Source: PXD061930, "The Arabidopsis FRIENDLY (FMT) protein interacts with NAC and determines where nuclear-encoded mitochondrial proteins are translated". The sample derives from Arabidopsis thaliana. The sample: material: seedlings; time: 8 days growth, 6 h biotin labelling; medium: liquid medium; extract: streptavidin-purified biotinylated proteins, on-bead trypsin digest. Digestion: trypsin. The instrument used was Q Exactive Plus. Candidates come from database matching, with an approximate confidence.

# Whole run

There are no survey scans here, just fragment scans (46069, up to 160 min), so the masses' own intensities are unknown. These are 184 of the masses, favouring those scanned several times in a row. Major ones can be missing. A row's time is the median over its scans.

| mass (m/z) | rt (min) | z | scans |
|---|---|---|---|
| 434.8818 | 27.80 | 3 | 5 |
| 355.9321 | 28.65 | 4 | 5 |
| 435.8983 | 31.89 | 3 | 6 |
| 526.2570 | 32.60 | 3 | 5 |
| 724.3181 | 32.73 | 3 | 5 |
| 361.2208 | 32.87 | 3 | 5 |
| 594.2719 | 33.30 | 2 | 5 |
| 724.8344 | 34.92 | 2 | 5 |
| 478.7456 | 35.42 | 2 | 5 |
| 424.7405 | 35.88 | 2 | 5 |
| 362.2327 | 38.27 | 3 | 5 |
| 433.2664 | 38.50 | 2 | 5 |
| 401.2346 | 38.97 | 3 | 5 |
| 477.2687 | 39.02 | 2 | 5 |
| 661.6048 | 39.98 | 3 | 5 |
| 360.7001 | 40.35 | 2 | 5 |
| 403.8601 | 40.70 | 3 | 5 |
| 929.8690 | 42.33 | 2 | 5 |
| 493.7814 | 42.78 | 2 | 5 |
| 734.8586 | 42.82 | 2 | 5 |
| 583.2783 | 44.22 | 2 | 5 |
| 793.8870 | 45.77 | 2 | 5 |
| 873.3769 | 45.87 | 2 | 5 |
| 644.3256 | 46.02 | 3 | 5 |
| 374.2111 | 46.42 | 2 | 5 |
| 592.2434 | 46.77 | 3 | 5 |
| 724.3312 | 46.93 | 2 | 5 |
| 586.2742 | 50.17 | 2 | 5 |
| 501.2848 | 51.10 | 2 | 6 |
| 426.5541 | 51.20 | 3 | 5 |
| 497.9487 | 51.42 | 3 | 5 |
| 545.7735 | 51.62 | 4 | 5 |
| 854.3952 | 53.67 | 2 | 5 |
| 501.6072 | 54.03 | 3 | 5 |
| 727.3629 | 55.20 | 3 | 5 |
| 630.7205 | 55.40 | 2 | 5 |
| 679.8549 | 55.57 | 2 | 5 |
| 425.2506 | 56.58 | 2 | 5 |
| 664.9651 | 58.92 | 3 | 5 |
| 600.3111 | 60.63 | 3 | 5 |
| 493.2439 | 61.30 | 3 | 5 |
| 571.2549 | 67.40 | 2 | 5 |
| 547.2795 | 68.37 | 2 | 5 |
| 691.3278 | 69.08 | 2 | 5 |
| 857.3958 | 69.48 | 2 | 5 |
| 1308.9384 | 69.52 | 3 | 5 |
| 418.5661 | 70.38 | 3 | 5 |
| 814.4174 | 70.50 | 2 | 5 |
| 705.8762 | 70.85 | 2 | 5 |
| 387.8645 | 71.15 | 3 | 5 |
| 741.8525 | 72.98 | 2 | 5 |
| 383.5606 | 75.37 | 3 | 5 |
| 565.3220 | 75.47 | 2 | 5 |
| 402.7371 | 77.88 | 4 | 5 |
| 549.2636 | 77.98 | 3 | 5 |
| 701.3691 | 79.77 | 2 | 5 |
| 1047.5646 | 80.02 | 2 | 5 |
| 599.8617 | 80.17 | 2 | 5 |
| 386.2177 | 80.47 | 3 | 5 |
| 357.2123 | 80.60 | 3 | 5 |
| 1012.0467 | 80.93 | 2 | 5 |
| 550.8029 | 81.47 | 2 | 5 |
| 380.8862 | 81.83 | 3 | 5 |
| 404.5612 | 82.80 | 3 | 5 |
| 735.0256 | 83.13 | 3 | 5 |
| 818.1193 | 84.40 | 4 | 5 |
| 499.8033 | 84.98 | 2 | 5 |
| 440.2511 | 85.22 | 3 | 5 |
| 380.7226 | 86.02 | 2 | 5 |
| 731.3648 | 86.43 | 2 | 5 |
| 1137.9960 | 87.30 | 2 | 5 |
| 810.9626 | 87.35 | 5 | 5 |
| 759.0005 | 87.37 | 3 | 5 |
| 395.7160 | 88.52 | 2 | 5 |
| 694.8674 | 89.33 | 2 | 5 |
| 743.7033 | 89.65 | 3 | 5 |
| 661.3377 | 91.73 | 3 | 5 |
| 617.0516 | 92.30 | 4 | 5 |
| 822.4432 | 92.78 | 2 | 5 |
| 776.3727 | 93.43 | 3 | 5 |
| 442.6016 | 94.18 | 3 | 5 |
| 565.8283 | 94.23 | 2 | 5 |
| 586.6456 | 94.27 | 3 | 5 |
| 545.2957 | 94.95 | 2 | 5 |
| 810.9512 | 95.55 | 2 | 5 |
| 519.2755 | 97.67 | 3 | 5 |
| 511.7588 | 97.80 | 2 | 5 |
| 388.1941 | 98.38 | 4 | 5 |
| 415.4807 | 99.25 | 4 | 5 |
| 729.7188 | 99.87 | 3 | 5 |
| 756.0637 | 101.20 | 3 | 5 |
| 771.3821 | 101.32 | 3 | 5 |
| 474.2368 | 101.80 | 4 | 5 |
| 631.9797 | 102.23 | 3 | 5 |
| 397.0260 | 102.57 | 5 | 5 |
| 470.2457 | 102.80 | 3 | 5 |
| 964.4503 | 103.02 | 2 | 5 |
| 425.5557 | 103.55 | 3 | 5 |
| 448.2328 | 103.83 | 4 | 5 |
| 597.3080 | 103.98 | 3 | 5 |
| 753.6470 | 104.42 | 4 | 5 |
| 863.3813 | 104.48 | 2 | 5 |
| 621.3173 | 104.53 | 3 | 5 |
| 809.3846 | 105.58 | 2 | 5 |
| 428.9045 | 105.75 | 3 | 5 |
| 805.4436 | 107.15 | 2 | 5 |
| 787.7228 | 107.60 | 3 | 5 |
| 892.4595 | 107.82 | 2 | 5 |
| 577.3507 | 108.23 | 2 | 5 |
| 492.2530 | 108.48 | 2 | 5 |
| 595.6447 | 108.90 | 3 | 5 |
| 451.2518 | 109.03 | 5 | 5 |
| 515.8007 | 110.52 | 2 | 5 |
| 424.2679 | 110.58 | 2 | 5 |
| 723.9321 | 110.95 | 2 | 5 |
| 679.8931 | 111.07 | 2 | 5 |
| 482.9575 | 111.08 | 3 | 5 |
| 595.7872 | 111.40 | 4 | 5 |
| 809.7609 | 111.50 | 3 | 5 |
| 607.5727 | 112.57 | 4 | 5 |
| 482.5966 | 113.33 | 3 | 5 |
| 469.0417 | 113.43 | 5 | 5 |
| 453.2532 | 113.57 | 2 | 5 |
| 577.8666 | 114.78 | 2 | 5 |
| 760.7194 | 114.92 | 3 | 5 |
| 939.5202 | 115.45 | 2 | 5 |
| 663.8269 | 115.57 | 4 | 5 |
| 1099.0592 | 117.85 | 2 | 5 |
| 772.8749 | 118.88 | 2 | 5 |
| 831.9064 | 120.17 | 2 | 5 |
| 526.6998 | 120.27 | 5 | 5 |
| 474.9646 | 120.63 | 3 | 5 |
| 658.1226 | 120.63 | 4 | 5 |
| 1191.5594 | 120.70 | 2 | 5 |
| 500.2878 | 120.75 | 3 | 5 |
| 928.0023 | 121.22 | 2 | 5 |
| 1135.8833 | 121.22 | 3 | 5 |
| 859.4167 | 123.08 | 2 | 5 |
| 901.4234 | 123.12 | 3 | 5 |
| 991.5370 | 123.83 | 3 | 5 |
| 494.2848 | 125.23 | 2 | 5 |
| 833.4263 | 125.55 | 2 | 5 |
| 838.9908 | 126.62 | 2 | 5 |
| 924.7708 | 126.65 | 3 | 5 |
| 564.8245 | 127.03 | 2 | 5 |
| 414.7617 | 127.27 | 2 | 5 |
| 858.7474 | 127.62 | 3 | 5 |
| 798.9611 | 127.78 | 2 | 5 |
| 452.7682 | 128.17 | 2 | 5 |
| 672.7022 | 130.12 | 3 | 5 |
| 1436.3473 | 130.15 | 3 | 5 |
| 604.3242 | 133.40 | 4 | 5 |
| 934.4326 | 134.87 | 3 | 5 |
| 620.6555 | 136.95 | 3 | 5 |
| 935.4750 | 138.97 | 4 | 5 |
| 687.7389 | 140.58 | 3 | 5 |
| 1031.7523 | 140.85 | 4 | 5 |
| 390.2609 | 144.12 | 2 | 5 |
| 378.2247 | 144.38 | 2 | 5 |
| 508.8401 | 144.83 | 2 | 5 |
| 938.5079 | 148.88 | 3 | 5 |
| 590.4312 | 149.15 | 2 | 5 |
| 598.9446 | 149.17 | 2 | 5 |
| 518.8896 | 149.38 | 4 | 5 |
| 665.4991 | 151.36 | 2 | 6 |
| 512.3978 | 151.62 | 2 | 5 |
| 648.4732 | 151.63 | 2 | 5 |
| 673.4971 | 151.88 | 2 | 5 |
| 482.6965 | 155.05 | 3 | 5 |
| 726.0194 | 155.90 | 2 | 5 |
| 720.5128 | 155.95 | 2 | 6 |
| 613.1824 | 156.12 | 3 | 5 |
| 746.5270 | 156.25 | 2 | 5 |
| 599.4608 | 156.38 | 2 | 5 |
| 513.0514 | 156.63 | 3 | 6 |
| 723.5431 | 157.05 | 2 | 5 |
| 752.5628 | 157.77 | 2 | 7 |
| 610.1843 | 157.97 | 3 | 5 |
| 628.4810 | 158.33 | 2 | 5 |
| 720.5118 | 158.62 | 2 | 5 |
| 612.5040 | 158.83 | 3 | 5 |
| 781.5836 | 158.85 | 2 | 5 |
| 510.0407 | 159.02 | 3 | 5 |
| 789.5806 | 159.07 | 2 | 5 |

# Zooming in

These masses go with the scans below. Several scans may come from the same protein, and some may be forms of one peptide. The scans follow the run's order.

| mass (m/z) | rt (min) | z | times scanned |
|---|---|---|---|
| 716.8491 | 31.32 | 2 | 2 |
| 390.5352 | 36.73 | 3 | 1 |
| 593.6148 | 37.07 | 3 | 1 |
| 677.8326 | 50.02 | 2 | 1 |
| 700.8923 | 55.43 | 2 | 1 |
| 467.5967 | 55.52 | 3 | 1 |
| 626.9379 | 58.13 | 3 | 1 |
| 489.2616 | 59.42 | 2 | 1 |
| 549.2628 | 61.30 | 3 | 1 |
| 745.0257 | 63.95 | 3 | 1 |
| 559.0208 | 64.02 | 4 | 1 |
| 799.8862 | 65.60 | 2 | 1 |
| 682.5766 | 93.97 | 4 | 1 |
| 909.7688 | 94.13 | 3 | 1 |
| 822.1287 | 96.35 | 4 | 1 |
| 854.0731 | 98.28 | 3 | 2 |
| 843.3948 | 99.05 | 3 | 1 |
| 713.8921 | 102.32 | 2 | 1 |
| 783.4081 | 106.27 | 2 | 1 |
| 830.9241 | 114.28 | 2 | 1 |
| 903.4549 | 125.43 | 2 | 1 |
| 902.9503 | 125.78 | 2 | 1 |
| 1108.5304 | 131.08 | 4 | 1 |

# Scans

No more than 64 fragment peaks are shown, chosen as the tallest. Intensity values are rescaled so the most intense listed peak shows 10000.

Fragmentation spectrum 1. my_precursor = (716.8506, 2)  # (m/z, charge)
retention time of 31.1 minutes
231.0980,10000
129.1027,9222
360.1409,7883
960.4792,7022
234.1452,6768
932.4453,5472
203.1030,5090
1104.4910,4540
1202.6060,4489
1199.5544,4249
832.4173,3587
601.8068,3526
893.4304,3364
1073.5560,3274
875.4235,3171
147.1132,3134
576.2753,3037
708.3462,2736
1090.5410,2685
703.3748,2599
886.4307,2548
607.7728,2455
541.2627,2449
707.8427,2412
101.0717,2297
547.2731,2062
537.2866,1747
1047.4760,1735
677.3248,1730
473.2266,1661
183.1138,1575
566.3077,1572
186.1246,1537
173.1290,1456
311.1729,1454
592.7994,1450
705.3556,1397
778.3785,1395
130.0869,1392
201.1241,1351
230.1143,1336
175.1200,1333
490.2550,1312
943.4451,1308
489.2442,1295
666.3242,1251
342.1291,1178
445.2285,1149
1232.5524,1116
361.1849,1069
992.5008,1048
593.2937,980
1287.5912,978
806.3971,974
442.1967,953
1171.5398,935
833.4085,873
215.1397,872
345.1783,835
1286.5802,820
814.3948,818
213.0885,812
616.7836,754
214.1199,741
Peptide matches: {"TEEIQERPSESK": "99%"}
From: Similarity to heat shock protein (Q9FND5)
Fragment assignments:
Imm-Q 101.0717
y1-18 129.1027
y1-17 130.0869
y1 147.1132
a2 203.1030
b2-18 213.0885
b2 231.0980
y2 234.1452
b3-18 342.1291
y3-18 345.1783
b3 360.1409
a4 445.2285
b4 473.2266
y9^2 537.2866
y5 547.2731
y10-18^2 592.7994
y10-17^2 593.2937
y10^2 601.8068
y11^2 666.3242
y6 703.3748
p-18^2 707.8427
p-17^2 708.3462
y7 832.4173
b7 886.4307
y8-17 943.4451
y8 960.4792
y9 1073.5560
b10 1199.5544
y10 1202.6060
b11 1286.5802
b11 13C 1287.5912

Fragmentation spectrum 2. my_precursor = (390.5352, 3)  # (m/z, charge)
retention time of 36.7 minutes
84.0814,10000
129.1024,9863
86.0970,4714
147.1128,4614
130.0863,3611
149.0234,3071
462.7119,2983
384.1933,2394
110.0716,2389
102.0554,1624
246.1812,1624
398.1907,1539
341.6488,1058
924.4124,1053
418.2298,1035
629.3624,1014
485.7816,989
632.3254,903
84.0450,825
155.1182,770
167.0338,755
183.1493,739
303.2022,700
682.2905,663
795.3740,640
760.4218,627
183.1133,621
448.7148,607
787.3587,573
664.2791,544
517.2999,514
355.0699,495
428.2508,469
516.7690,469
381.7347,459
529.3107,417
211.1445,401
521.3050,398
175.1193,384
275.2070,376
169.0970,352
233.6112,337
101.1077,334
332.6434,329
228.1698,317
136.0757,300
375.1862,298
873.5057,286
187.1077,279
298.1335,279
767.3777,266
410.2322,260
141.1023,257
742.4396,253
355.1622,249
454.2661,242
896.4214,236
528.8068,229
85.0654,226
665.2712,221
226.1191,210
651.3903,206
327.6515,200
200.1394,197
Peptide matches: {"HGRDESIEVK": "99%"}
From: Similarity to heat shock protein (Q9FND5)
Fragment assignments:
Imm-E-18 84.0450
Imm-K-17 84.0814
Imm-L/I 86.0970
Imm-K 101.1077
Imm-E 102.0554
Imm-H 110.0716
y1-18 129.1024
y1-17 130.0863
y1 147.1128
y2-18 228.1698
b4^2 233.6112
y2 246.1812
b5^2 298.1335
b6-18^2 332.6434
b6^2 341.6488
b7^2 398.1907
b8^2 462.7119
y9^2 516.7690
b6-18 664.2791
b6 682.2905
a7 767.3777
b7 795.3740
a8 896.4214
b8 924.4124

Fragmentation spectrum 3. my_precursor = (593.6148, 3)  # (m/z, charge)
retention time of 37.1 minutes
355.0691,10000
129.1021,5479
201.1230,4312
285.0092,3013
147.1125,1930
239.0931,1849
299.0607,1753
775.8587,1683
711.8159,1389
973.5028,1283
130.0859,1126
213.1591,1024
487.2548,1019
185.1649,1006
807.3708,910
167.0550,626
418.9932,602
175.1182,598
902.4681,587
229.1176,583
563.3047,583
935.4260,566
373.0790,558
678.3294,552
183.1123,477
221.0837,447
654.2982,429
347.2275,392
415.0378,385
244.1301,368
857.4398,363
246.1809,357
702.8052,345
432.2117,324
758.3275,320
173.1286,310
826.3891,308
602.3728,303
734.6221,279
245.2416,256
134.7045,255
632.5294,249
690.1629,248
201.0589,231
Peptide matches: {"DLKDDKEQEDSETVK": "99%"}
From: Similarity to heat shock protein (Q9FND5)
Fragment assignments:
y1-18 129.1021
y1-17 130.0859
y1 147.1125
a2 201.1230
b2 229.1176
y2 246.1809
y3 347.2275
y5 563.3047
y11^2 654.2982
y6 678.3294
y12-18^2 702.8052
y12^2 711.8159
b13-18^2 758.3275
y13^2 775.8587
y7 807.3708
b7-18 826.3891
y8 935.4260

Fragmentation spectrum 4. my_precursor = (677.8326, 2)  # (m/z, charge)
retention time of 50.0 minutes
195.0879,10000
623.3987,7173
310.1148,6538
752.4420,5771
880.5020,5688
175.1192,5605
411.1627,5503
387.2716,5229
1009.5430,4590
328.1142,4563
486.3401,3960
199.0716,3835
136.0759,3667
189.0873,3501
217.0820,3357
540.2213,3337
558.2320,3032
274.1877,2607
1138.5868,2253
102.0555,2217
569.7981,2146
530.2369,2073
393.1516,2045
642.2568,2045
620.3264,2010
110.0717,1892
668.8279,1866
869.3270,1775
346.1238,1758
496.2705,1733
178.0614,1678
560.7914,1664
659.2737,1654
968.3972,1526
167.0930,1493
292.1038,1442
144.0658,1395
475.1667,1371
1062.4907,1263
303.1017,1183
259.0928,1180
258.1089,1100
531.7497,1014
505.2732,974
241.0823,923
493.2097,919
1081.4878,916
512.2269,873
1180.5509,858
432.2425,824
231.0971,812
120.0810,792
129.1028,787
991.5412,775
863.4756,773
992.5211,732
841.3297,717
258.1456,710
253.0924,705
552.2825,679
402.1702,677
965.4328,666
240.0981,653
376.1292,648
Peptide matches: {"DTEEQEHVLVR": "99%"}
From: Similarity to heat shock protein (Q9FND5)
Fragment assignments:
Imm-E 102.0555
Imm-H 110.0717
y1 175.1192
a2 189.0873
b2-18 199.0716
b2 217.0820
int(TE) 231.0971
int(EQ-18) 240.0981
int(EE-18) 241.0823
int(EQ) 258.1089
int(EE) 259.0928
y2 274.1877
b3-18 328.1142
b3 346.1238
y3 387.2716
y7-17^2 432.2425
b4 475.1667
y4 486.3401
y8-18^2 496.2705
y8^2 505.2732
y9-18^2 560.7914
y9^2 569.7981
y10^2 620.3264
y5 623.3987
p-18^2 668.8279
y6 752.4420
a7 841.3297
y7-17 863.4756
b7 869.3270
y7 880.5020
b8 968.3972
y8-18 991.5412
y8-17 992.5211
y8 1009.5430
b9 1081.4878
y9 1138.5868
b10 1180.5509

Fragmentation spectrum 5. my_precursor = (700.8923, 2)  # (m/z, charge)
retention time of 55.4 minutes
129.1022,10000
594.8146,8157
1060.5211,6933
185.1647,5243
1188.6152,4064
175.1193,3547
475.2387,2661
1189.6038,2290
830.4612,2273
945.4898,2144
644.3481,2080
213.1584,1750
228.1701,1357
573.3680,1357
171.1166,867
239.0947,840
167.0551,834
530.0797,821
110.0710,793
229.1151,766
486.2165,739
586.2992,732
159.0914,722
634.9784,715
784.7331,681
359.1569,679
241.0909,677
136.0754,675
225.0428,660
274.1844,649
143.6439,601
Peptide matches: {"IVKDDQESIVVR": "99%"}
From: Similarity to heat shock protein (Q9FND5)
Fragment assignments:
y1 175.1193
a2 185.1647
b2 213.1584
int(VK) 228.1701
y2 274.1844
int(KDD) 359.1569
y5 573.3680
y10-17^2 586.2992
y10^2 594.8146
y11^2 644.3481
y7 830.4612
y8 945.4898
y9 1060.5211
y10 1188.6152

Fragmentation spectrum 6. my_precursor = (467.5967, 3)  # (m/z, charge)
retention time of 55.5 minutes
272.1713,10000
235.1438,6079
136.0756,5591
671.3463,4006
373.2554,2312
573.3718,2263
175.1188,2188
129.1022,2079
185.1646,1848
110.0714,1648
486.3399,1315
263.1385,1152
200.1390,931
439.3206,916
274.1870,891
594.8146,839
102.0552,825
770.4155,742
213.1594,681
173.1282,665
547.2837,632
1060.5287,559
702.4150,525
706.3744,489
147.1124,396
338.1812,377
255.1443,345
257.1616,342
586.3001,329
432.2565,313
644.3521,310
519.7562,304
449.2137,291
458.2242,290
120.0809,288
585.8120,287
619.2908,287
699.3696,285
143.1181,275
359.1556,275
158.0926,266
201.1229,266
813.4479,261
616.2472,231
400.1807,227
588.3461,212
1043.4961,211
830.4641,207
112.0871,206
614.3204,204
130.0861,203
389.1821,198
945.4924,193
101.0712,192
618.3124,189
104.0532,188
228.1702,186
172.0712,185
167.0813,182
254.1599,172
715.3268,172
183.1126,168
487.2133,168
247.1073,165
The same neutral mass as scan 5, in a different charge state and at about the same time. Shared peaks include that scan's b2, y1, y2, y5, y8, y9, y10^2 and y11^2.
Peptide matches: {"IVKDDQESIVVR": "99%"}
From: Similarity to heat shock protein (Q9FND5)
Fragment assignments:
Imm-Q 101.0712
Imm-E 102.0552
Imm-R-17 112.0871
y1-17 158.0926
y1 175.1188
a2 185.1646
b2 213.1594
y2-17 257.1616
y2 274.1870
int(KDD) 359.1556
y3 373.2554
b8^2 458.2242
y4 486.3399
int(KDDQ) 487.2133
y5 573.3718
y10-18^2 585.8120
y10-17^2 586.3001
y10^2 594.8146
y11^2 644.3521
b6 699.3696
y6 702.4150
y7-17 813.4479
y8 945.4924
y9-17 1043.4961
y9 1060.5287

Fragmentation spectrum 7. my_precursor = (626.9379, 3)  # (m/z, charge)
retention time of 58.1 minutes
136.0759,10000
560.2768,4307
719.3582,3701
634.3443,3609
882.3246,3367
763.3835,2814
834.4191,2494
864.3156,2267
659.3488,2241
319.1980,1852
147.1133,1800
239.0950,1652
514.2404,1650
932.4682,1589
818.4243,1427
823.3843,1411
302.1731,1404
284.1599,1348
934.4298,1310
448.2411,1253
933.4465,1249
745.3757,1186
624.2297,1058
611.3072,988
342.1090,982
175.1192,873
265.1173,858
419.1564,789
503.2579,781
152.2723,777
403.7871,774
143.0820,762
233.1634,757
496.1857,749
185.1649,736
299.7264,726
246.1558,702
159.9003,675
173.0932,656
Peptide matches: {"EDNHQEEYAESVEATK": "99%"}
From: Similarity to heat shock protein (Q9FND5)
Fragment assignments:
Imm-Y 136.0759
y1 147.1133
int(AT) 173.0932
y3-17 302.1731
y3 319.1980
y4 448.2411
b4 496.1857
y6 634.3443
y7-18 745.3757
y7 763.3835
y8 834.4191
b7-18 864.3156
b7 882.3246

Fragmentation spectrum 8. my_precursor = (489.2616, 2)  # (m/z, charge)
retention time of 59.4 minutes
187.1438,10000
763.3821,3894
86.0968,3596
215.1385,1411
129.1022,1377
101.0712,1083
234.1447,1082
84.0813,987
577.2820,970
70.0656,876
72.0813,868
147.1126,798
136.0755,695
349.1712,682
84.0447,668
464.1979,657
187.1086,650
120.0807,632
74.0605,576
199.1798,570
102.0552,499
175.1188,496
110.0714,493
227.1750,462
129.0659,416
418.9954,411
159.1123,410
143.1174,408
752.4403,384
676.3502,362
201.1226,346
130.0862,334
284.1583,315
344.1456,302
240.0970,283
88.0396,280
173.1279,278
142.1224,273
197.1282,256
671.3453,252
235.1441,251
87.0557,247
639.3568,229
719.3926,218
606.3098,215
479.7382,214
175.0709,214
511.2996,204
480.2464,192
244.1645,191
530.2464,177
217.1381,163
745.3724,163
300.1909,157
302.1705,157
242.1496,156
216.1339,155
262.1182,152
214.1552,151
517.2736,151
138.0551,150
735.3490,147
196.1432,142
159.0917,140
Peptide matches: {"TISVLDDSK": "99%"}
From: Similarity to heat shock protein (Q9FND5)
Fragment assignments:
Imm-V 72.0813
a1 74.0605
Imm-K-17 84.0813
Imm-L/I 86.0968
Imm-D 88.0396
y1-18 129.1022
y1-17 130.0862
y1 147.1126
int(SV-28) 159.1123
int(IS-28) 173.1279
int(SV) 187.1086
a2 187.1438
b2-18 197.1282
int(IS) 201.1226
b2 215.1385
y2-18 216.1339
y2 234.1447
b3-18 284.1583
int(ISV) 300.1909
b3 302.1705
int(LDD) 344.1456
y3 349.1712
y4 464.1979
y5 577.2820
y6 676.3502
y7-18 745.3724
y7 763.3821

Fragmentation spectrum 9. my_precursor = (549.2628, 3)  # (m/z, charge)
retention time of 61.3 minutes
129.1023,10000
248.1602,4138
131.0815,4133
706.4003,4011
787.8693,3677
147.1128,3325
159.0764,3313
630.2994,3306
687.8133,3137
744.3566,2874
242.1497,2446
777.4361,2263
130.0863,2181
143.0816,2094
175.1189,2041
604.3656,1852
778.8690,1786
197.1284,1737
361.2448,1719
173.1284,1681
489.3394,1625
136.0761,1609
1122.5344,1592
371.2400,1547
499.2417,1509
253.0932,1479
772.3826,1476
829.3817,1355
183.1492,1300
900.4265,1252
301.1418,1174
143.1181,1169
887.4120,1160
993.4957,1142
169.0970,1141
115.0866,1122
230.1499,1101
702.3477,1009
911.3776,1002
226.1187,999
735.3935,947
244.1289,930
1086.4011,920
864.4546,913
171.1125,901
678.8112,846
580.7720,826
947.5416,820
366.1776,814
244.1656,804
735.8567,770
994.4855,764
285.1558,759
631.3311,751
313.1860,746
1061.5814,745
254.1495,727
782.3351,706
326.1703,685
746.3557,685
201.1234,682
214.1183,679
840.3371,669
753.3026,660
Peptide matches: {"ASLDHEEEMDKITK": "99%"}
From: Similarity to heat shock protein (Q9FND5)
Fragment assignments:
y1-18 129.1023
y1-17 130.0863
a2 131.0815
y1 147.1128
b2 159.0764
int(SL-28) 173.1284
int(SL) 201.1234
y2-18 230.1499
int(DK) 244.1289
a3 244.1656
y2 248.1602
int(DH) 253.0932
b3-18 254.1495
y3 361.2448
int(LDH) 366.1776
y4 489.3394
y5 604.3656
y10^2 630.2994
y11-18^2 678.8112
y11^2 687.8133
y12^2 744.3566
y13-18^2 778.8690
b7 782.3351
y13^2 787.8693
y7 864.4546
b8 911.3776
y8 993.4957
y9 1122.5344

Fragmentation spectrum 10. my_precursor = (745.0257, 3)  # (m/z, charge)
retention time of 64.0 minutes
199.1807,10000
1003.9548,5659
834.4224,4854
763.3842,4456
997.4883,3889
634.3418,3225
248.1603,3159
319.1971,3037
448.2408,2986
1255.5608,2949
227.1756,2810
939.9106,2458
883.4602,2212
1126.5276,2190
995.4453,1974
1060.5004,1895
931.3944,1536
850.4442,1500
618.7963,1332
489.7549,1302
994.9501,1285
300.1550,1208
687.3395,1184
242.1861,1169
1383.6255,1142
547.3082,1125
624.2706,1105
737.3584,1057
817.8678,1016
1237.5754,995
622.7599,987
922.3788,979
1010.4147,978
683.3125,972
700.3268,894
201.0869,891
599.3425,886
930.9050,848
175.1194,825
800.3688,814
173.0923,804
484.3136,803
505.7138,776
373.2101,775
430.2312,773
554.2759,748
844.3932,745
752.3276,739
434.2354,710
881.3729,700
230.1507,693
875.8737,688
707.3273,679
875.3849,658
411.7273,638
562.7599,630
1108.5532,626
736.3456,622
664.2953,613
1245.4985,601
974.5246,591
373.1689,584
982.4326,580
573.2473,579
Relative to scan 7, this peptide measures about 354.26 Da heavier. Shared peaks include that scan's y3, y4, y6, y7 and y8. Shifted by that mass: that scan's b4 to 850.4442 (b7 here).
Peptide matches: {"ILKEDNHQEEYAESVEATK": "99%"}
From: Similarity to heat shock protein (Q9FND5)
Fragment assignments:
int(AT) 173.0923
a2 199.1807
int(AE) 201.0869
b2 227.1756
y2-18 230.1507
int(LK) 242.1861
y2 248.1603
int(VEA) 300.1550
y3 319.1971
y4-18 430.2312
y4 448.2408
b4 484.3136
b8^2 489.7549
y5 547.3082
b9^2 554.2759
b5 599.3425
b10^2 618.7963
y6 634.3418
y12-18^2 683.3125
b11^2 700.3268
y18^3 707.3273
y13-17^2 752.3276
y7 763.3842
b13^2 800.3688
y14^2 817.8678
y8 834.4224
b7 850.4442
y15^2 875.3849
y16-18^2 930.9050
y16-17^2 931.3944
y16^2 939.9106
y17-18^2 994.9501
y17-17^2 995.4453
y9 997.4883
y17^2 1003.9548
y18^2 1060.5004
y10 1126.5276
y11 1255.5608
y12 1383.6255

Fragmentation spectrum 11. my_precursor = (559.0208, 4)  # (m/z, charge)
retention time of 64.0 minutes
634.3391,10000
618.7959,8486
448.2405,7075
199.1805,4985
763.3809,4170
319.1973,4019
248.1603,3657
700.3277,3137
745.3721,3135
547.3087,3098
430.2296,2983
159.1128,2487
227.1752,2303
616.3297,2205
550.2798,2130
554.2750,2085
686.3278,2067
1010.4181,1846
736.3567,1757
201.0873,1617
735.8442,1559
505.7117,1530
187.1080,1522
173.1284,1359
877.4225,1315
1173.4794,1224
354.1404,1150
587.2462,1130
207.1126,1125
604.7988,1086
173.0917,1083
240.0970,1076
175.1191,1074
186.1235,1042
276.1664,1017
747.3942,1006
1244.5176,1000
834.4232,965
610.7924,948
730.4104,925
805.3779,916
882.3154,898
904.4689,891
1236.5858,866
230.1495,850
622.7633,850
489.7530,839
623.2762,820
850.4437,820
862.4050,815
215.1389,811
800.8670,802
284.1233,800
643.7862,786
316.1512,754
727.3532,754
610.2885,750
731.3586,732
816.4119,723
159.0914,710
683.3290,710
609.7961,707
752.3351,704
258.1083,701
The same neutral mass as scan 10, in a different charge state and at about the same time. Recurring here: that scan's b11^2, y2, y3, y4, y5, y6, y7 and y8.
Peptide matches: {"ILKEDNHQEEYAESVEATK": "99%"}
From: Similarity to heat shock protein (Q9FND5)
Fragment assignments:
int(SV-28) 159.1128
int(AT) 173.0917
int(SV) 187.1080
a2 199.1805
int(AE) 201.0873
b2 227.1752
y2-18 230.1495
int(QE-18) 240.0970
y2 248.1603
int(QE) 258.1083
int(ESV) 316.1512
y3 319.1973
y4-18 430.2296
y4 448.2405
b8^2 489.7530
y5 547.3087
b9^2 554.2750
b10-18^2 609.7961
b10-17^2 610.2885
b10-17^2 13C 610.7924
y6-18 616.3297
b10^2 618.7959
y6 634.3391
b11^2 700.3277
b12^2 735.8442
y7-18 745.3721
y13-17^2 752.3351
y7 763.3809
y8-18 816.4119
y8 834.4232
b7 850.4437
b10 1236.5858

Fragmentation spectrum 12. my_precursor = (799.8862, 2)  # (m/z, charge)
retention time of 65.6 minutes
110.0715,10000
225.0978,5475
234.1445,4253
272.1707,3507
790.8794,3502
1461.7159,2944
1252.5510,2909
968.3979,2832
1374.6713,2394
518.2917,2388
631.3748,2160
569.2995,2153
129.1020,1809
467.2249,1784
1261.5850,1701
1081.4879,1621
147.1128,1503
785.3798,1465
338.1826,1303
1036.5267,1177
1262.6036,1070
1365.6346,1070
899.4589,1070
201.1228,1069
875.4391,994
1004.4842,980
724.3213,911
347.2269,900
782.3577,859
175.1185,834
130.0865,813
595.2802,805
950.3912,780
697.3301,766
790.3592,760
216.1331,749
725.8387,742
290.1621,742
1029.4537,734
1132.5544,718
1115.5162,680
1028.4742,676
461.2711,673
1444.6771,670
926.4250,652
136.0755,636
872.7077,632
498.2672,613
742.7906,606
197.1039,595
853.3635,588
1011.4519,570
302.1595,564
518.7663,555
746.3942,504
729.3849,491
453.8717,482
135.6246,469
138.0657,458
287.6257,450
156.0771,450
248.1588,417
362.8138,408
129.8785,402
Peptide matches: {"HSLEQEEDIGNISK": "99%"}
From: Similarity to heat shock protein (Q9FND5)
Fragment assignments:
Imm-H 110.0715
y1-18 129.1020
y1-17 130.0865
y1 147.1128
a2 197.1039
int(SL) 201.1228
y2-18 216.1331
b2 225.0978
y2 234.1445
b3 338.1826
y3 347.2269
y4 461.2711
b4 467.2249
y5 518.2917
b5 595.2802
y6 631.3748
b6 724.3213
y7-17 729.3849
y7 746.3942
p-18^2 790.8794
b7 853.3635
y8 875.4391
b8-18 950.3912
b8 968.3979
y9 1004.4842
b9 1081.4879
y10-17 1115.5162
y10 1132.5544
b11 1252.5510
y11 1261.5850
b12 1365.6346
y12 1374.6713
y13-17 1444.6771
y13 1461.7159

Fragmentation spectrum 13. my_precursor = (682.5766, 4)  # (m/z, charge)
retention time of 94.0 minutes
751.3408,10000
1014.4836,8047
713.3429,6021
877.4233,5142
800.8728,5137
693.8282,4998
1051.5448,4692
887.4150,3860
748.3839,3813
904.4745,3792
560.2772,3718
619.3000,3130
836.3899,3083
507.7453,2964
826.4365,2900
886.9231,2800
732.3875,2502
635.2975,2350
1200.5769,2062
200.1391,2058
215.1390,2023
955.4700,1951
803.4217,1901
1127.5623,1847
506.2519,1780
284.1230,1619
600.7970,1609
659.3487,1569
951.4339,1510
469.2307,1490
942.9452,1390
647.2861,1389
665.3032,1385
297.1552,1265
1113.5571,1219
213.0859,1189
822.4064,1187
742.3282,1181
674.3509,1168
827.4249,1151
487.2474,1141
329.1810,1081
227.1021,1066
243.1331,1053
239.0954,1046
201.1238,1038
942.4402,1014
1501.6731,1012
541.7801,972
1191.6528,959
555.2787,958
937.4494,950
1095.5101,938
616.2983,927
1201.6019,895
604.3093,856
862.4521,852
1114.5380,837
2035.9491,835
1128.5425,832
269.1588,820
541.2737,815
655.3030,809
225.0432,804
Peptide matches: {"AKETGPEIETAVDGESVHEIETTER": "99%"}
From: Similarity to heat shock protein (Q9FND5)
Fragment assignments:
b2 200.1391
int(EI-28) 215.1390
int(PE) 227.1021
int(EI) 243.1331
int(GPE) 284.1230
b3 329.1810
b9-18^2 469.2307
b5 487.2474
y4 506.2519
y8^2 507.7453
b11-18^2 555.2787
y10^2 600.7970
y5 635.2975
y12^2 693.8282
b7 713.3429
y13-18^2 742.3282
y6 748.3839
y13^2 751.3408
y14^2 800.8728
b8 826.4365
y15^2 836.3899
y7 877.4233
y16^2 886.9231
b9-18 937.4494
y17-18^2 942.4402
y17-18^2 13C 942.9452
y17^2 951.4339
b9 955.4700
y8 1014.4836
y9 1113.5571
b11 1127.5623
y10 1200.5769
y13 1501.6731

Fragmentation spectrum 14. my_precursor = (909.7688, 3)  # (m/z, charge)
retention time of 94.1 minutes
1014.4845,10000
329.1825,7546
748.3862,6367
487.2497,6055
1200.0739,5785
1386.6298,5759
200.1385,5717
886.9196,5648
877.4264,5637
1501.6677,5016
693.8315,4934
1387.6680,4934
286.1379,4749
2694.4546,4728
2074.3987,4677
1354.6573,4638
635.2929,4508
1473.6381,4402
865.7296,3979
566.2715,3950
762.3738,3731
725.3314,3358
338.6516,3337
Same neutral mass as scan 13, at another charge and at about the same time. Shared peaks include scan 13's b5, y5, y6, y7, y8, y12^2, y13 and y16^2.
Peptide matches: {"AKETGPEIETAVDGESVHEIETTER": "90%"}
From: Similarity to heat shock protein (Q9FND5)
Fragment assignments:
b2 200.1385
int(AVD) 286.1379
b3 329.1825
b5 487.2497
y5 635.2929
y12^2 693.8315
y6 748.3862
y7 877.4264
y16^2 886.9196
y8 1014.4845
y22^2 1200.0739
y12 1386.6298
y13 1501.6677

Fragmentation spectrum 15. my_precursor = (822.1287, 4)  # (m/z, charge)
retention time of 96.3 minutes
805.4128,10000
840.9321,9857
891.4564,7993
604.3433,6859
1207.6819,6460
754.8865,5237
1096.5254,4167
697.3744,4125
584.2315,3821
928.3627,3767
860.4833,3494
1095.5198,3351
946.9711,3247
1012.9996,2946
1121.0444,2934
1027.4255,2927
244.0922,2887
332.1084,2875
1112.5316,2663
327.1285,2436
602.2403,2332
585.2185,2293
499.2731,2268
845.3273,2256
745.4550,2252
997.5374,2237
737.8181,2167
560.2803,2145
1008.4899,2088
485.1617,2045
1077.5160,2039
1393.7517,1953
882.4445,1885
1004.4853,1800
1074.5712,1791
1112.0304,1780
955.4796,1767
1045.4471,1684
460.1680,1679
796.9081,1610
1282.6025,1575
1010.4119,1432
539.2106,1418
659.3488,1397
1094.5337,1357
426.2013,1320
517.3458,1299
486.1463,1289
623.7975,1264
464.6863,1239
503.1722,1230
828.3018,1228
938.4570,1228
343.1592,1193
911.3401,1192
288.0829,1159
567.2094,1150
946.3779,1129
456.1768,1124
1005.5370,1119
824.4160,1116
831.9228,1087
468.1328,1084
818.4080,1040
Peptide matches: {"N(+0.98)GDNTVNETVSEDQTATDGEPLHDVETIKR": "95%"}
From: Similarity to heat shock protein (Q9FND5)
Fragment assignments:
int(NE) 244.0922
b3 288.0829
int(SED) 332.1084
int(VNE) 343.1592
int(SEDQ) 460.1680
b5-18 485.1617
b5-17 486.1463
y8^2 499.2731
b5 503.1722
y4 517.3458
b6-18 584.2315
b6-17 585.2185
b6 602.2403
y10^2 604.3433
y12^2 697.3744
y6 745.4550
y13^2 754.8865
y14-17^2 796.9081
y14^2 805.4128
b8-17 828.3018
y15-18^2 831.9228
y15^2 840.9321
b8 845.3273
y7 860.4833
y16-18^2 882.4445
y16^2 891.4564
b9-18 928.3627
b9 946.3779
y17-17^2 946.9711
y17^2 955.4796
y8 997.5374
y18-17^2 1004.4853
y18^2 1012.9996
b10-18 1027.4255
b10 1045.4471
y19^2 1077.5160
y20-18^2 1112.0304
y20-17^2 1112.5316
y20^2 1121.0444
y10 1207.6819
y12 1393.7517

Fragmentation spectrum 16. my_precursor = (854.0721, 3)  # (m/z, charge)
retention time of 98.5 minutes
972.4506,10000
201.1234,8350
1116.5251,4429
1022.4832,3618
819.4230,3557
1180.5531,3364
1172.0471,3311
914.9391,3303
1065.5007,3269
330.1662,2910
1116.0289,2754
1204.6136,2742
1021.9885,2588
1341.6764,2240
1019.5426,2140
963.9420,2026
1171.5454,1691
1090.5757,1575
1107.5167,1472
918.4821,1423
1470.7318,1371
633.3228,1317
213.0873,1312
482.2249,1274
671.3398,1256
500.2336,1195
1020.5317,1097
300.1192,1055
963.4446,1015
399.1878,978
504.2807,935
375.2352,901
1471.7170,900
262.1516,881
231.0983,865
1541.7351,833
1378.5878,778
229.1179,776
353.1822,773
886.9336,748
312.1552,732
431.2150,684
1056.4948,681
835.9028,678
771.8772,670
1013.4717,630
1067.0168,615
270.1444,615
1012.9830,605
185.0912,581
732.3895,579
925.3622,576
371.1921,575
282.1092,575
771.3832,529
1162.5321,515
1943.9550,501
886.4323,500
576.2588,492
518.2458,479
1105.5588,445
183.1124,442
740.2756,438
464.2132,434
Peptide matches: {"TVETSVN(+0.98)GTEAEHNATVSVEEISR": "99%"}
From: Similarity to heat shock protein (Q9FND5)
Fragment assignments:
b2-18 183.1124
b2 201.1234
int(ET-18) 213.0873
int(VE) 229.1179
int(ET) 231.0983
y2 262.1516
b3-18 312.1552
b3 330.1662
y3 375.2352
b4 431.2150
b5-18 500.2336
y4 504.2807
b5 518.2458
y5 633.3228
y12^2 671.3398
y6 732.3895
y14^2 771.3832
y7 819.4230
y15^2 835.9028
y16^2 886.4323
y16^2 13C 886.9336
y17^2 914.9391
y8 918.4821
y18-18^2 963.4446
y18-17^2 963.9420
y18^2 972.4506
y19-18^2 1012.9830
y19-17^2 1013.4717
y9 1019.5426
y19^2 1021.9885
y19^2 13C 1022.4832
y20-18^2 1056.4948
y20^2 1065.5007
y10 1090.5757
y21-17^2 1107.5167
y21^2 1116.0289
y21^2 13C 1116.5251
y22-18^2 1171.5454
y22-17^2 1172.0471
y22^2 1180.5531
y11 1204.6136
y12 1341.6764
y13 1470.7318

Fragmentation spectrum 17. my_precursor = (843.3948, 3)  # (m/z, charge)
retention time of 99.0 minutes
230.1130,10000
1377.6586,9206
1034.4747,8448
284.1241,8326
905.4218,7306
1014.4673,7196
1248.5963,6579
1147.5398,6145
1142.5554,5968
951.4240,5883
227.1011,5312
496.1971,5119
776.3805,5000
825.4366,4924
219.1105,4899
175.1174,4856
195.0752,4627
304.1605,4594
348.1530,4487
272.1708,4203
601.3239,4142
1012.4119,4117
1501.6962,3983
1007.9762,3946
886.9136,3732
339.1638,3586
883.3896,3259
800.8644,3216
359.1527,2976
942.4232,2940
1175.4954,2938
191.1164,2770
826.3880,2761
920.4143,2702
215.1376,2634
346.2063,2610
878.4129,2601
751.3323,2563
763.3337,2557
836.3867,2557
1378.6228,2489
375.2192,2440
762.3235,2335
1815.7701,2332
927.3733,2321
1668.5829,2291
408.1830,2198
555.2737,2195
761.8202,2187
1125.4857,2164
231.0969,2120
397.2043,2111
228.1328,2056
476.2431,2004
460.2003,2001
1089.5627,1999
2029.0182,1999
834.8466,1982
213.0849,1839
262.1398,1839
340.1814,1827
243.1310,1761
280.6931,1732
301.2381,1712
Compared with scan 13, the neutral mass is about 199.11 Da lighter. Shared peaks include scan 13's y8, y13, y13^2, y14^2, y15^2, y16^2 and y17^2.
Peptide matches: {"ETGPEIETAVDGESVHEIETTER": "99%"}
From: Similarity to heat shock protein (Q9FND5)
Fragment assignments:
y1 175.1174
b2-18 213.0849
b2 231.0969
int(GPE) 284.1241
y2 304.1605
int(PEI) 340.1814
int(GPEI) 397.2043
b5-18 496.1971
y13^2 751.3323
y14^2 800.8644
b16^2 826.3880
y15^2 836.3867
y16-17^2 878.4129
y16^2 886.9136
y17-18^2 942.4232
y17^2 951.4240
y18^2 1007.9762
y8 1014.4673
y13 1501.6962

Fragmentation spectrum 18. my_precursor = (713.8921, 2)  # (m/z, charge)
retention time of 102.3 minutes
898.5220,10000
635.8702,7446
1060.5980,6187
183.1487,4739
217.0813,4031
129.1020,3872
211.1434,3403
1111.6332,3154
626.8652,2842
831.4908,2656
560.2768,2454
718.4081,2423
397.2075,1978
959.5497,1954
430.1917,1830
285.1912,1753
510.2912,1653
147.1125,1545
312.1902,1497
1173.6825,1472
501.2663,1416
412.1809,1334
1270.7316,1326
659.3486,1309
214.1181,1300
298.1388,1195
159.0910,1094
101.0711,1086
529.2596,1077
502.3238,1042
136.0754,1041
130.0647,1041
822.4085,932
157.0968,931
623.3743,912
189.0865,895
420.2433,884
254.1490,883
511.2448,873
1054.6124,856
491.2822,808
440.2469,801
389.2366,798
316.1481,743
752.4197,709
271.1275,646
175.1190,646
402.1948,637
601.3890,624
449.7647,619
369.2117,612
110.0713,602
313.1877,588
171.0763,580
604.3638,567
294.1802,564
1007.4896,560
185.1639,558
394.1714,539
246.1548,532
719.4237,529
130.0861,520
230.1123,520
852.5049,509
Peptide matches: {"TDVGGVPAEVILEK": "99%"}
From: Similarity to heat shock protein (Q9FND5)
Fragment assignments:
y1-18 129.1020
y1-17 130.0861
y1 147.1125
a2 189.0865
int(VGG) 214.1181
b2 217.0813
b3-18 298.1388
int(VGGV) 313.1877
b3 316.1481
y3 389.2366
int(VPAE) 397.2075
a5 402.1948
b5-18 412.1809
b5 430.1917
y8^2 449.7647
a6 501.2663
y4 502.3238
int(PAEVI) 510.2912
b6-18 511.2448
b6 529.2596
y5 601.3890
int(PAEVIL) 623.3743
y8 898.5220
y10 1054.6124
y11 1111.6332
Probable co-eluting peptide: GVPLTQLNLASSVK (2+, m/z 713.92): b2 157.0968, b3 254.1490, y4 420.2433, y5 491.2822, y6 604.3638, y7 718.4081, y8 831.4908, y9 959.5497, y10 1060.5980, y11 1173.6825, y12 1270.7316

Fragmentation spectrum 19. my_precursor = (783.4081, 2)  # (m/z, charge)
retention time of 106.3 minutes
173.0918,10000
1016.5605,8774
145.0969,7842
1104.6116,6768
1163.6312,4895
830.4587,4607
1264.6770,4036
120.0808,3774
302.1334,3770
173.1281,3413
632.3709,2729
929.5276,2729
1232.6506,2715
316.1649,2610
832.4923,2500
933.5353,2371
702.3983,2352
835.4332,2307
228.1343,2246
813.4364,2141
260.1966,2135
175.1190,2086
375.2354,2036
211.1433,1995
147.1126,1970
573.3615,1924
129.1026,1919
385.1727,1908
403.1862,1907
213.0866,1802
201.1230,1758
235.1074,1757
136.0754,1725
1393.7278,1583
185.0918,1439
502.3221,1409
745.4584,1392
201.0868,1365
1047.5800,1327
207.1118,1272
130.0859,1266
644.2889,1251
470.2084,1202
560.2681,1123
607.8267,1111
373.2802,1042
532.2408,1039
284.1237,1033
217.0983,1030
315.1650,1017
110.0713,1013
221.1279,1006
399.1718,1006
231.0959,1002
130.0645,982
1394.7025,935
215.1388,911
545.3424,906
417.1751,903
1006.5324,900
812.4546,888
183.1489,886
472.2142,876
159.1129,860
Peptide matches: {"TAETFSVQEAEILK": "99%"}
From: Similarity to heat shock protein (Q9FND5)
Fragment assignments:
Imm-F 120.0808
y1-18 129.1026
y1-17 130.0859
a2 145.0969
y1 147.1126
b2 173.0918
int(AE) 201.0868
int(FS-28) 207.1118
int(ET-18) 213.0866
int(FS-18) 217.0983
int(VQ) 228.1343
int(ET) 231.0959
int(FS) 235.1074
y2 260.1966
b3-18 284.1237
b3 302.1334
int(SVQ) 315.1650
y3 373.2802
b4-18 385.1727
b4 403.1862
y4 502.3221
b5-18 532.2408
y5 573.3615
y6 702.3983
y7-18 812.4546
y7-17 813.4364
y7 830.4587
y8 929.5276
y9 1016.5605
y10 1163.6312
y11 1264.6770
y12 1393.7278

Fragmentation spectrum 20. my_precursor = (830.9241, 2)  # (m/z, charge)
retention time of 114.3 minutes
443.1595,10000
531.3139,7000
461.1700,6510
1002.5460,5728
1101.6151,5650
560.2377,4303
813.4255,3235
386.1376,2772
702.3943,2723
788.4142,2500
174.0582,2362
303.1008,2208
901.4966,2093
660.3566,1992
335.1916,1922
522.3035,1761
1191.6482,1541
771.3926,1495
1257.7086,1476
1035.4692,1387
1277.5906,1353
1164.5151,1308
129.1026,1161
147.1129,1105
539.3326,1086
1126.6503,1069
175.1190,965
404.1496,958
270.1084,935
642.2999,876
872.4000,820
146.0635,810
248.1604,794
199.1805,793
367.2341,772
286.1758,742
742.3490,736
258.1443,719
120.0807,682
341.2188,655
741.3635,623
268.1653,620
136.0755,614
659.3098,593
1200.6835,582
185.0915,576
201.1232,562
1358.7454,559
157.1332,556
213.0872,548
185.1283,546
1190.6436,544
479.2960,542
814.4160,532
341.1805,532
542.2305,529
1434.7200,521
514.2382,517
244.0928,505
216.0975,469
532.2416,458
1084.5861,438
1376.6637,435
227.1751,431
Peptide matches: {"(+42.01)-METGVVTIQEPVSTK": "99%"}
From: Similarity to heat shock protein (Q9FND5)
Fragment assignments:
y1-18 129.1026
a1 146.0635
y1 147.1129
b1 174.0582
int(VT) 201.1232
y2 248.1604
int(TGV) 258.1443
b2 303.1008
y3 335.1916
b3-18 386.1376
b3 404.1496
b4-18 443.1595
b4 461.1700
y5 531.3139
a5 532.2416
b5-18 542.2305
b5 560.2377
b6 659.3098
y6 660.3566
b7-18 742.3490
y7-17 771.3926
y7 788.4142
y8 901.4966
y9 1002.5460
y10-17 1084.5861
y10 1101.6151
y11 1200.6835
y12 1257.7086
y13 1358.7454

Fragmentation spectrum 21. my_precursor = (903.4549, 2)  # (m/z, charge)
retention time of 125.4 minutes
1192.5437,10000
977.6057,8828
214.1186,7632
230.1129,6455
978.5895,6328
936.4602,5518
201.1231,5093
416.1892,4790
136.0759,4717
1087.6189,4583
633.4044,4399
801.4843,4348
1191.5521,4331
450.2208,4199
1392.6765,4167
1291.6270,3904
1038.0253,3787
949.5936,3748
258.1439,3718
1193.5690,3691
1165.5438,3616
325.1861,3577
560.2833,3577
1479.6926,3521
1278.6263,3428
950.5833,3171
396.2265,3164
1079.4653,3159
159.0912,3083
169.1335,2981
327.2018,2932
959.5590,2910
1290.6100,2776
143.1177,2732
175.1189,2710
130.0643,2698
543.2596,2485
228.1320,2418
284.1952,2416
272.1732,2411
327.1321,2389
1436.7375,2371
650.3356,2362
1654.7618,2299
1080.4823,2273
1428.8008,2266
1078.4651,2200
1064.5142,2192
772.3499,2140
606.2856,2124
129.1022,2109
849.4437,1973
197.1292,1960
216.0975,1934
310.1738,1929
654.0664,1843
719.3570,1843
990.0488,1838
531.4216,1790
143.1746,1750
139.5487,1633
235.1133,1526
Peptide matches: {"VNLSTVLDDEITSGADR at M+1": "99%"}
From: Similarity to heat shock protein (Q9FND5)
Fragment assignments:
y1 175.1189
b2 214.1186
b3-17 310.1738
b3 327.2018
b4-18 396.2265
y8-17^2 416.1892
y6 606.2856
y7 719.3570
y10 1078.4651
y10 13C 1079.4653
y11 1191.5521
y12 1290.6100

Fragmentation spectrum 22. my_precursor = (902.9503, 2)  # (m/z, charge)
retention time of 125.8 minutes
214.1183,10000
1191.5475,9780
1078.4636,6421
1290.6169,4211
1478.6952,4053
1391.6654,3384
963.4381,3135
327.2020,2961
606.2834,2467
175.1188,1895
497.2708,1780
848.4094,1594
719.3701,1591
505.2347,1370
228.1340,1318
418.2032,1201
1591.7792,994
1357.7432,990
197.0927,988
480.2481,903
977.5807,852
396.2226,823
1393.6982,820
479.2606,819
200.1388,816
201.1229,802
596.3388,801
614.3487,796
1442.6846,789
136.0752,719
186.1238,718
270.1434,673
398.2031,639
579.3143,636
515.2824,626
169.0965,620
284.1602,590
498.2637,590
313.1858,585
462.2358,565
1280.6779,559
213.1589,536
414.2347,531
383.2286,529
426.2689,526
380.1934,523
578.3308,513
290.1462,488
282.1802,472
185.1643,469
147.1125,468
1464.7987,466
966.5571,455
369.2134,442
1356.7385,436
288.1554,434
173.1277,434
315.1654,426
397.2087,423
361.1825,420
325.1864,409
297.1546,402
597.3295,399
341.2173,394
Peptide matches: {"VNLSTVLDDEITSGADR": "99%"}
From: Similarity to heat shock protein (Q9FND5)
Fragment assignments:
int(LS-28) 173.1277
y1 175.1188
int(VL-28) 185.1643
a2 186.1238
b2-17 197.0927
int(NL-28) 200.1388
int(LS) 201.1229
int(VL) 213.1589
b2 214.1183
int(NL) 228.1340
int(STV-18) 270.1434
int(STV) 288.1554
y2 290.1462
int(NLS-18) 297.1546
int(NLS) 315.1654
b3 327.2020
y3 361.1825
b4-18 396.2226
b4-17 397.2087
b4 414.2347
y4 418.2032
b5-18 497.2708
y5 505.2347
b5 515.2824
b6-18 596.3388
b6-17 597.3295
y6 606.2834
b6 614.3487
y7 719.3701
y8 848.4094
y9 963.4381
y10 1078.4636
y11 1191.5475
y12 1290.6169
y13 1391.6654
y14 1478.6952
y15 1591.7792

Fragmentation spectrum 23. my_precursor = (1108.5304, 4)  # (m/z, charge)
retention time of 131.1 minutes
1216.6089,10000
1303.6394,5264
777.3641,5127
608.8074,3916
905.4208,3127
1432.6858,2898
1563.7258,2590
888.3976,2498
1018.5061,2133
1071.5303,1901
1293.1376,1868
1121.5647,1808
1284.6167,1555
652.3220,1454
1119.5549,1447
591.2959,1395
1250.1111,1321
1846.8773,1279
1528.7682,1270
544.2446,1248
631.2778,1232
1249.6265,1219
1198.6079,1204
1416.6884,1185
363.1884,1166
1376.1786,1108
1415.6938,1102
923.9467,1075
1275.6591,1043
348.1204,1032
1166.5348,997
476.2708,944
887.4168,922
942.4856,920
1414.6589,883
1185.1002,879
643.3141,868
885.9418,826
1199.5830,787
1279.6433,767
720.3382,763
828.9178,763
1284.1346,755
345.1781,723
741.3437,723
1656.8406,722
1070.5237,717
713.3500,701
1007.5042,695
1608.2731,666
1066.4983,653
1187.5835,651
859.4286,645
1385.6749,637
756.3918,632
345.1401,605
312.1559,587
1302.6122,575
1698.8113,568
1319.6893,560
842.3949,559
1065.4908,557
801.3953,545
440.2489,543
Peptide matches: {"EVTVDKEKEEDIIQNIEEVQESPSVMESPTIQGEDIESK": "99%"}
From: Similarity to heat shock protein (Q9FND5)
Fragment assignments:
b3-18 312.1559
int(QES) 345.1401
y3-18 345.1781
int(MES) 348.1204
y3 363.1884
int(PTIQ) 440.2489
y4 476.2708
int(PSVME) 544.2446
y5 591.2959
y11^2 608.8074
int(PSVMES) 631.2778
y12-18^2 643.3141
y12^2 652.3220
y6 720.3382
y7 777.3641
b7 801.3953
b14^2 828.9178
b15^2 885.9418
y8-18 887.4168
y8-17 888.3976
y8 905.4208
y17^2 923.9467
b16^2 942.4856
y9 1018.5061
b18^2 1071.5303
y10 1119.5549
b20^2 1185.1002
b10 1187.5835
y11-18 1198.6079
y11-17 1199.5830
y11 1216.6089
b21^2 1249.6265
b22-18^2 1284.1346
b22^2 1293.1376
b11 1302.6122
y12 1303.6394
b24-18^2 1376.1786
y13-18 1414.6589
b12 1415.6938
b12 13C 1416.6884
y13 1432.6858
b13 1528.7682
y14 1563.7258
b28^2 1608.2731
b14 1656.8406
b30-17^2 1698.8113
y17 1846.8773

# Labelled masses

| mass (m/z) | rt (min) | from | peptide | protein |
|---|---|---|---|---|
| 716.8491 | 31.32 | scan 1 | TEEIQERPSESK | Similarity to heat shock protein (Q9FND5) |
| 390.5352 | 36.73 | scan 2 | HGRDESIEVK | Similarity to heat shock protein (Q9FND5) |
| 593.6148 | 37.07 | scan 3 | DLKDDKEQEDSETVK | Similarity to heat shock protein (Q9FND5) |
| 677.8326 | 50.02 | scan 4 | DTEEQEHVLVR | Similarity to heat shock protein (Q9FND5) |
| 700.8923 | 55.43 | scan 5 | IVKDDQESIVVR | Similarity to heat shock protein (Q9FND5) |
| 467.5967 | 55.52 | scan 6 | IVKDDQESIVVR | Similarity to heat shock protein (Q9FND5) |
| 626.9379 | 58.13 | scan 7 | EDNHQEEYAESVEATK | Similarity to heat shock protein (Q9FND5) |
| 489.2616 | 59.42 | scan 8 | TISVLDDSK | Similarity to heat shock protein (Q9FND5) |
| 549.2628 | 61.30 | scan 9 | ASLDHEEEMDKITK | Similarity to heat shock protein (Q9FND5) |
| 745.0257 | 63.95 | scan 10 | ILKEDNHQEEYAESVEATK | Similarity to heat shock protein (Q9FND5) |
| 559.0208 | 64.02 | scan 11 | ILKEDNHQEEYAESVEATK | Similarity to heat shock protein (Q9FND5) |
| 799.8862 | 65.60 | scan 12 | HSLEQEEDIGNISK | Similarity to heat shock protein (Q9FND5) |
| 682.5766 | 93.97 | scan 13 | AKETGPEIETAVDGESVHEIETTER | Similarity to heat shock protein (Q9FND5) |
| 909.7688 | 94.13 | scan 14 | AKETGPEIETAVDGESVHEIETTER | Similarity to heat shock protein (Q9FND5) |
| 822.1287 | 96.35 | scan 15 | N(+0.98)GDNTVNETVSEDQTATDGEPLHDVETIKR | Similarity to heat shock protein (Q9FND5) |
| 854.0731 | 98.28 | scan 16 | TVETSVN(+0.98)GTEAEHNATVSVEEISR | Similarity to heat shock protein (Q9FND5) |
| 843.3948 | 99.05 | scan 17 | ETGPEIETAVDGESVHEIETTER | Similarity to heat shock protein (Q9FND5) |
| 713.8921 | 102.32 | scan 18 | TDVGGVPAEVILEK | Similarity to heat shock protein (Q9FND5) |
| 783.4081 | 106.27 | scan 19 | TAETFSVQEAEILK | Similarity to heat shock protein (Q9FND5) |
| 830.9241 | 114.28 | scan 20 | (+42.01)-METGVVTIQEPVSTK | Similarity to heat shock protein (Q9FND5) |
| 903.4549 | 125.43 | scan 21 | VNLSTVLDDEITSGADR at M+1 | Similarity to heat shock protein (Q9FND5) |
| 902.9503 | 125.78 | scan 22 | VNLSTVLDDEITSGADR | Similarity to heat shock protein (Q9FND5) |
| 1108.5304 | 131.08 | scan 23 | EVTVDKEKEEDIIQNIEEVQESPSVMESPTIQGEDIESK | Similarity to heat shock protein (Q9FND5) |

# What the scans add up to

- Scans 1, 2, 3, 4, 5, 6, 7, 8, 9, 10, 11, 12, 13, 14, 15, 16, 17, 18, 19, 20, 21, 22 and 23: 19 peptides of Similarity to heat shock protein (Q9FND5). These scans cover residues 1-29, 37-53, 89-109, 161-174, 215-268, 296-314, 325-388, 404-417, 447-461, 495-529 and 622-633 of its 2910 residues.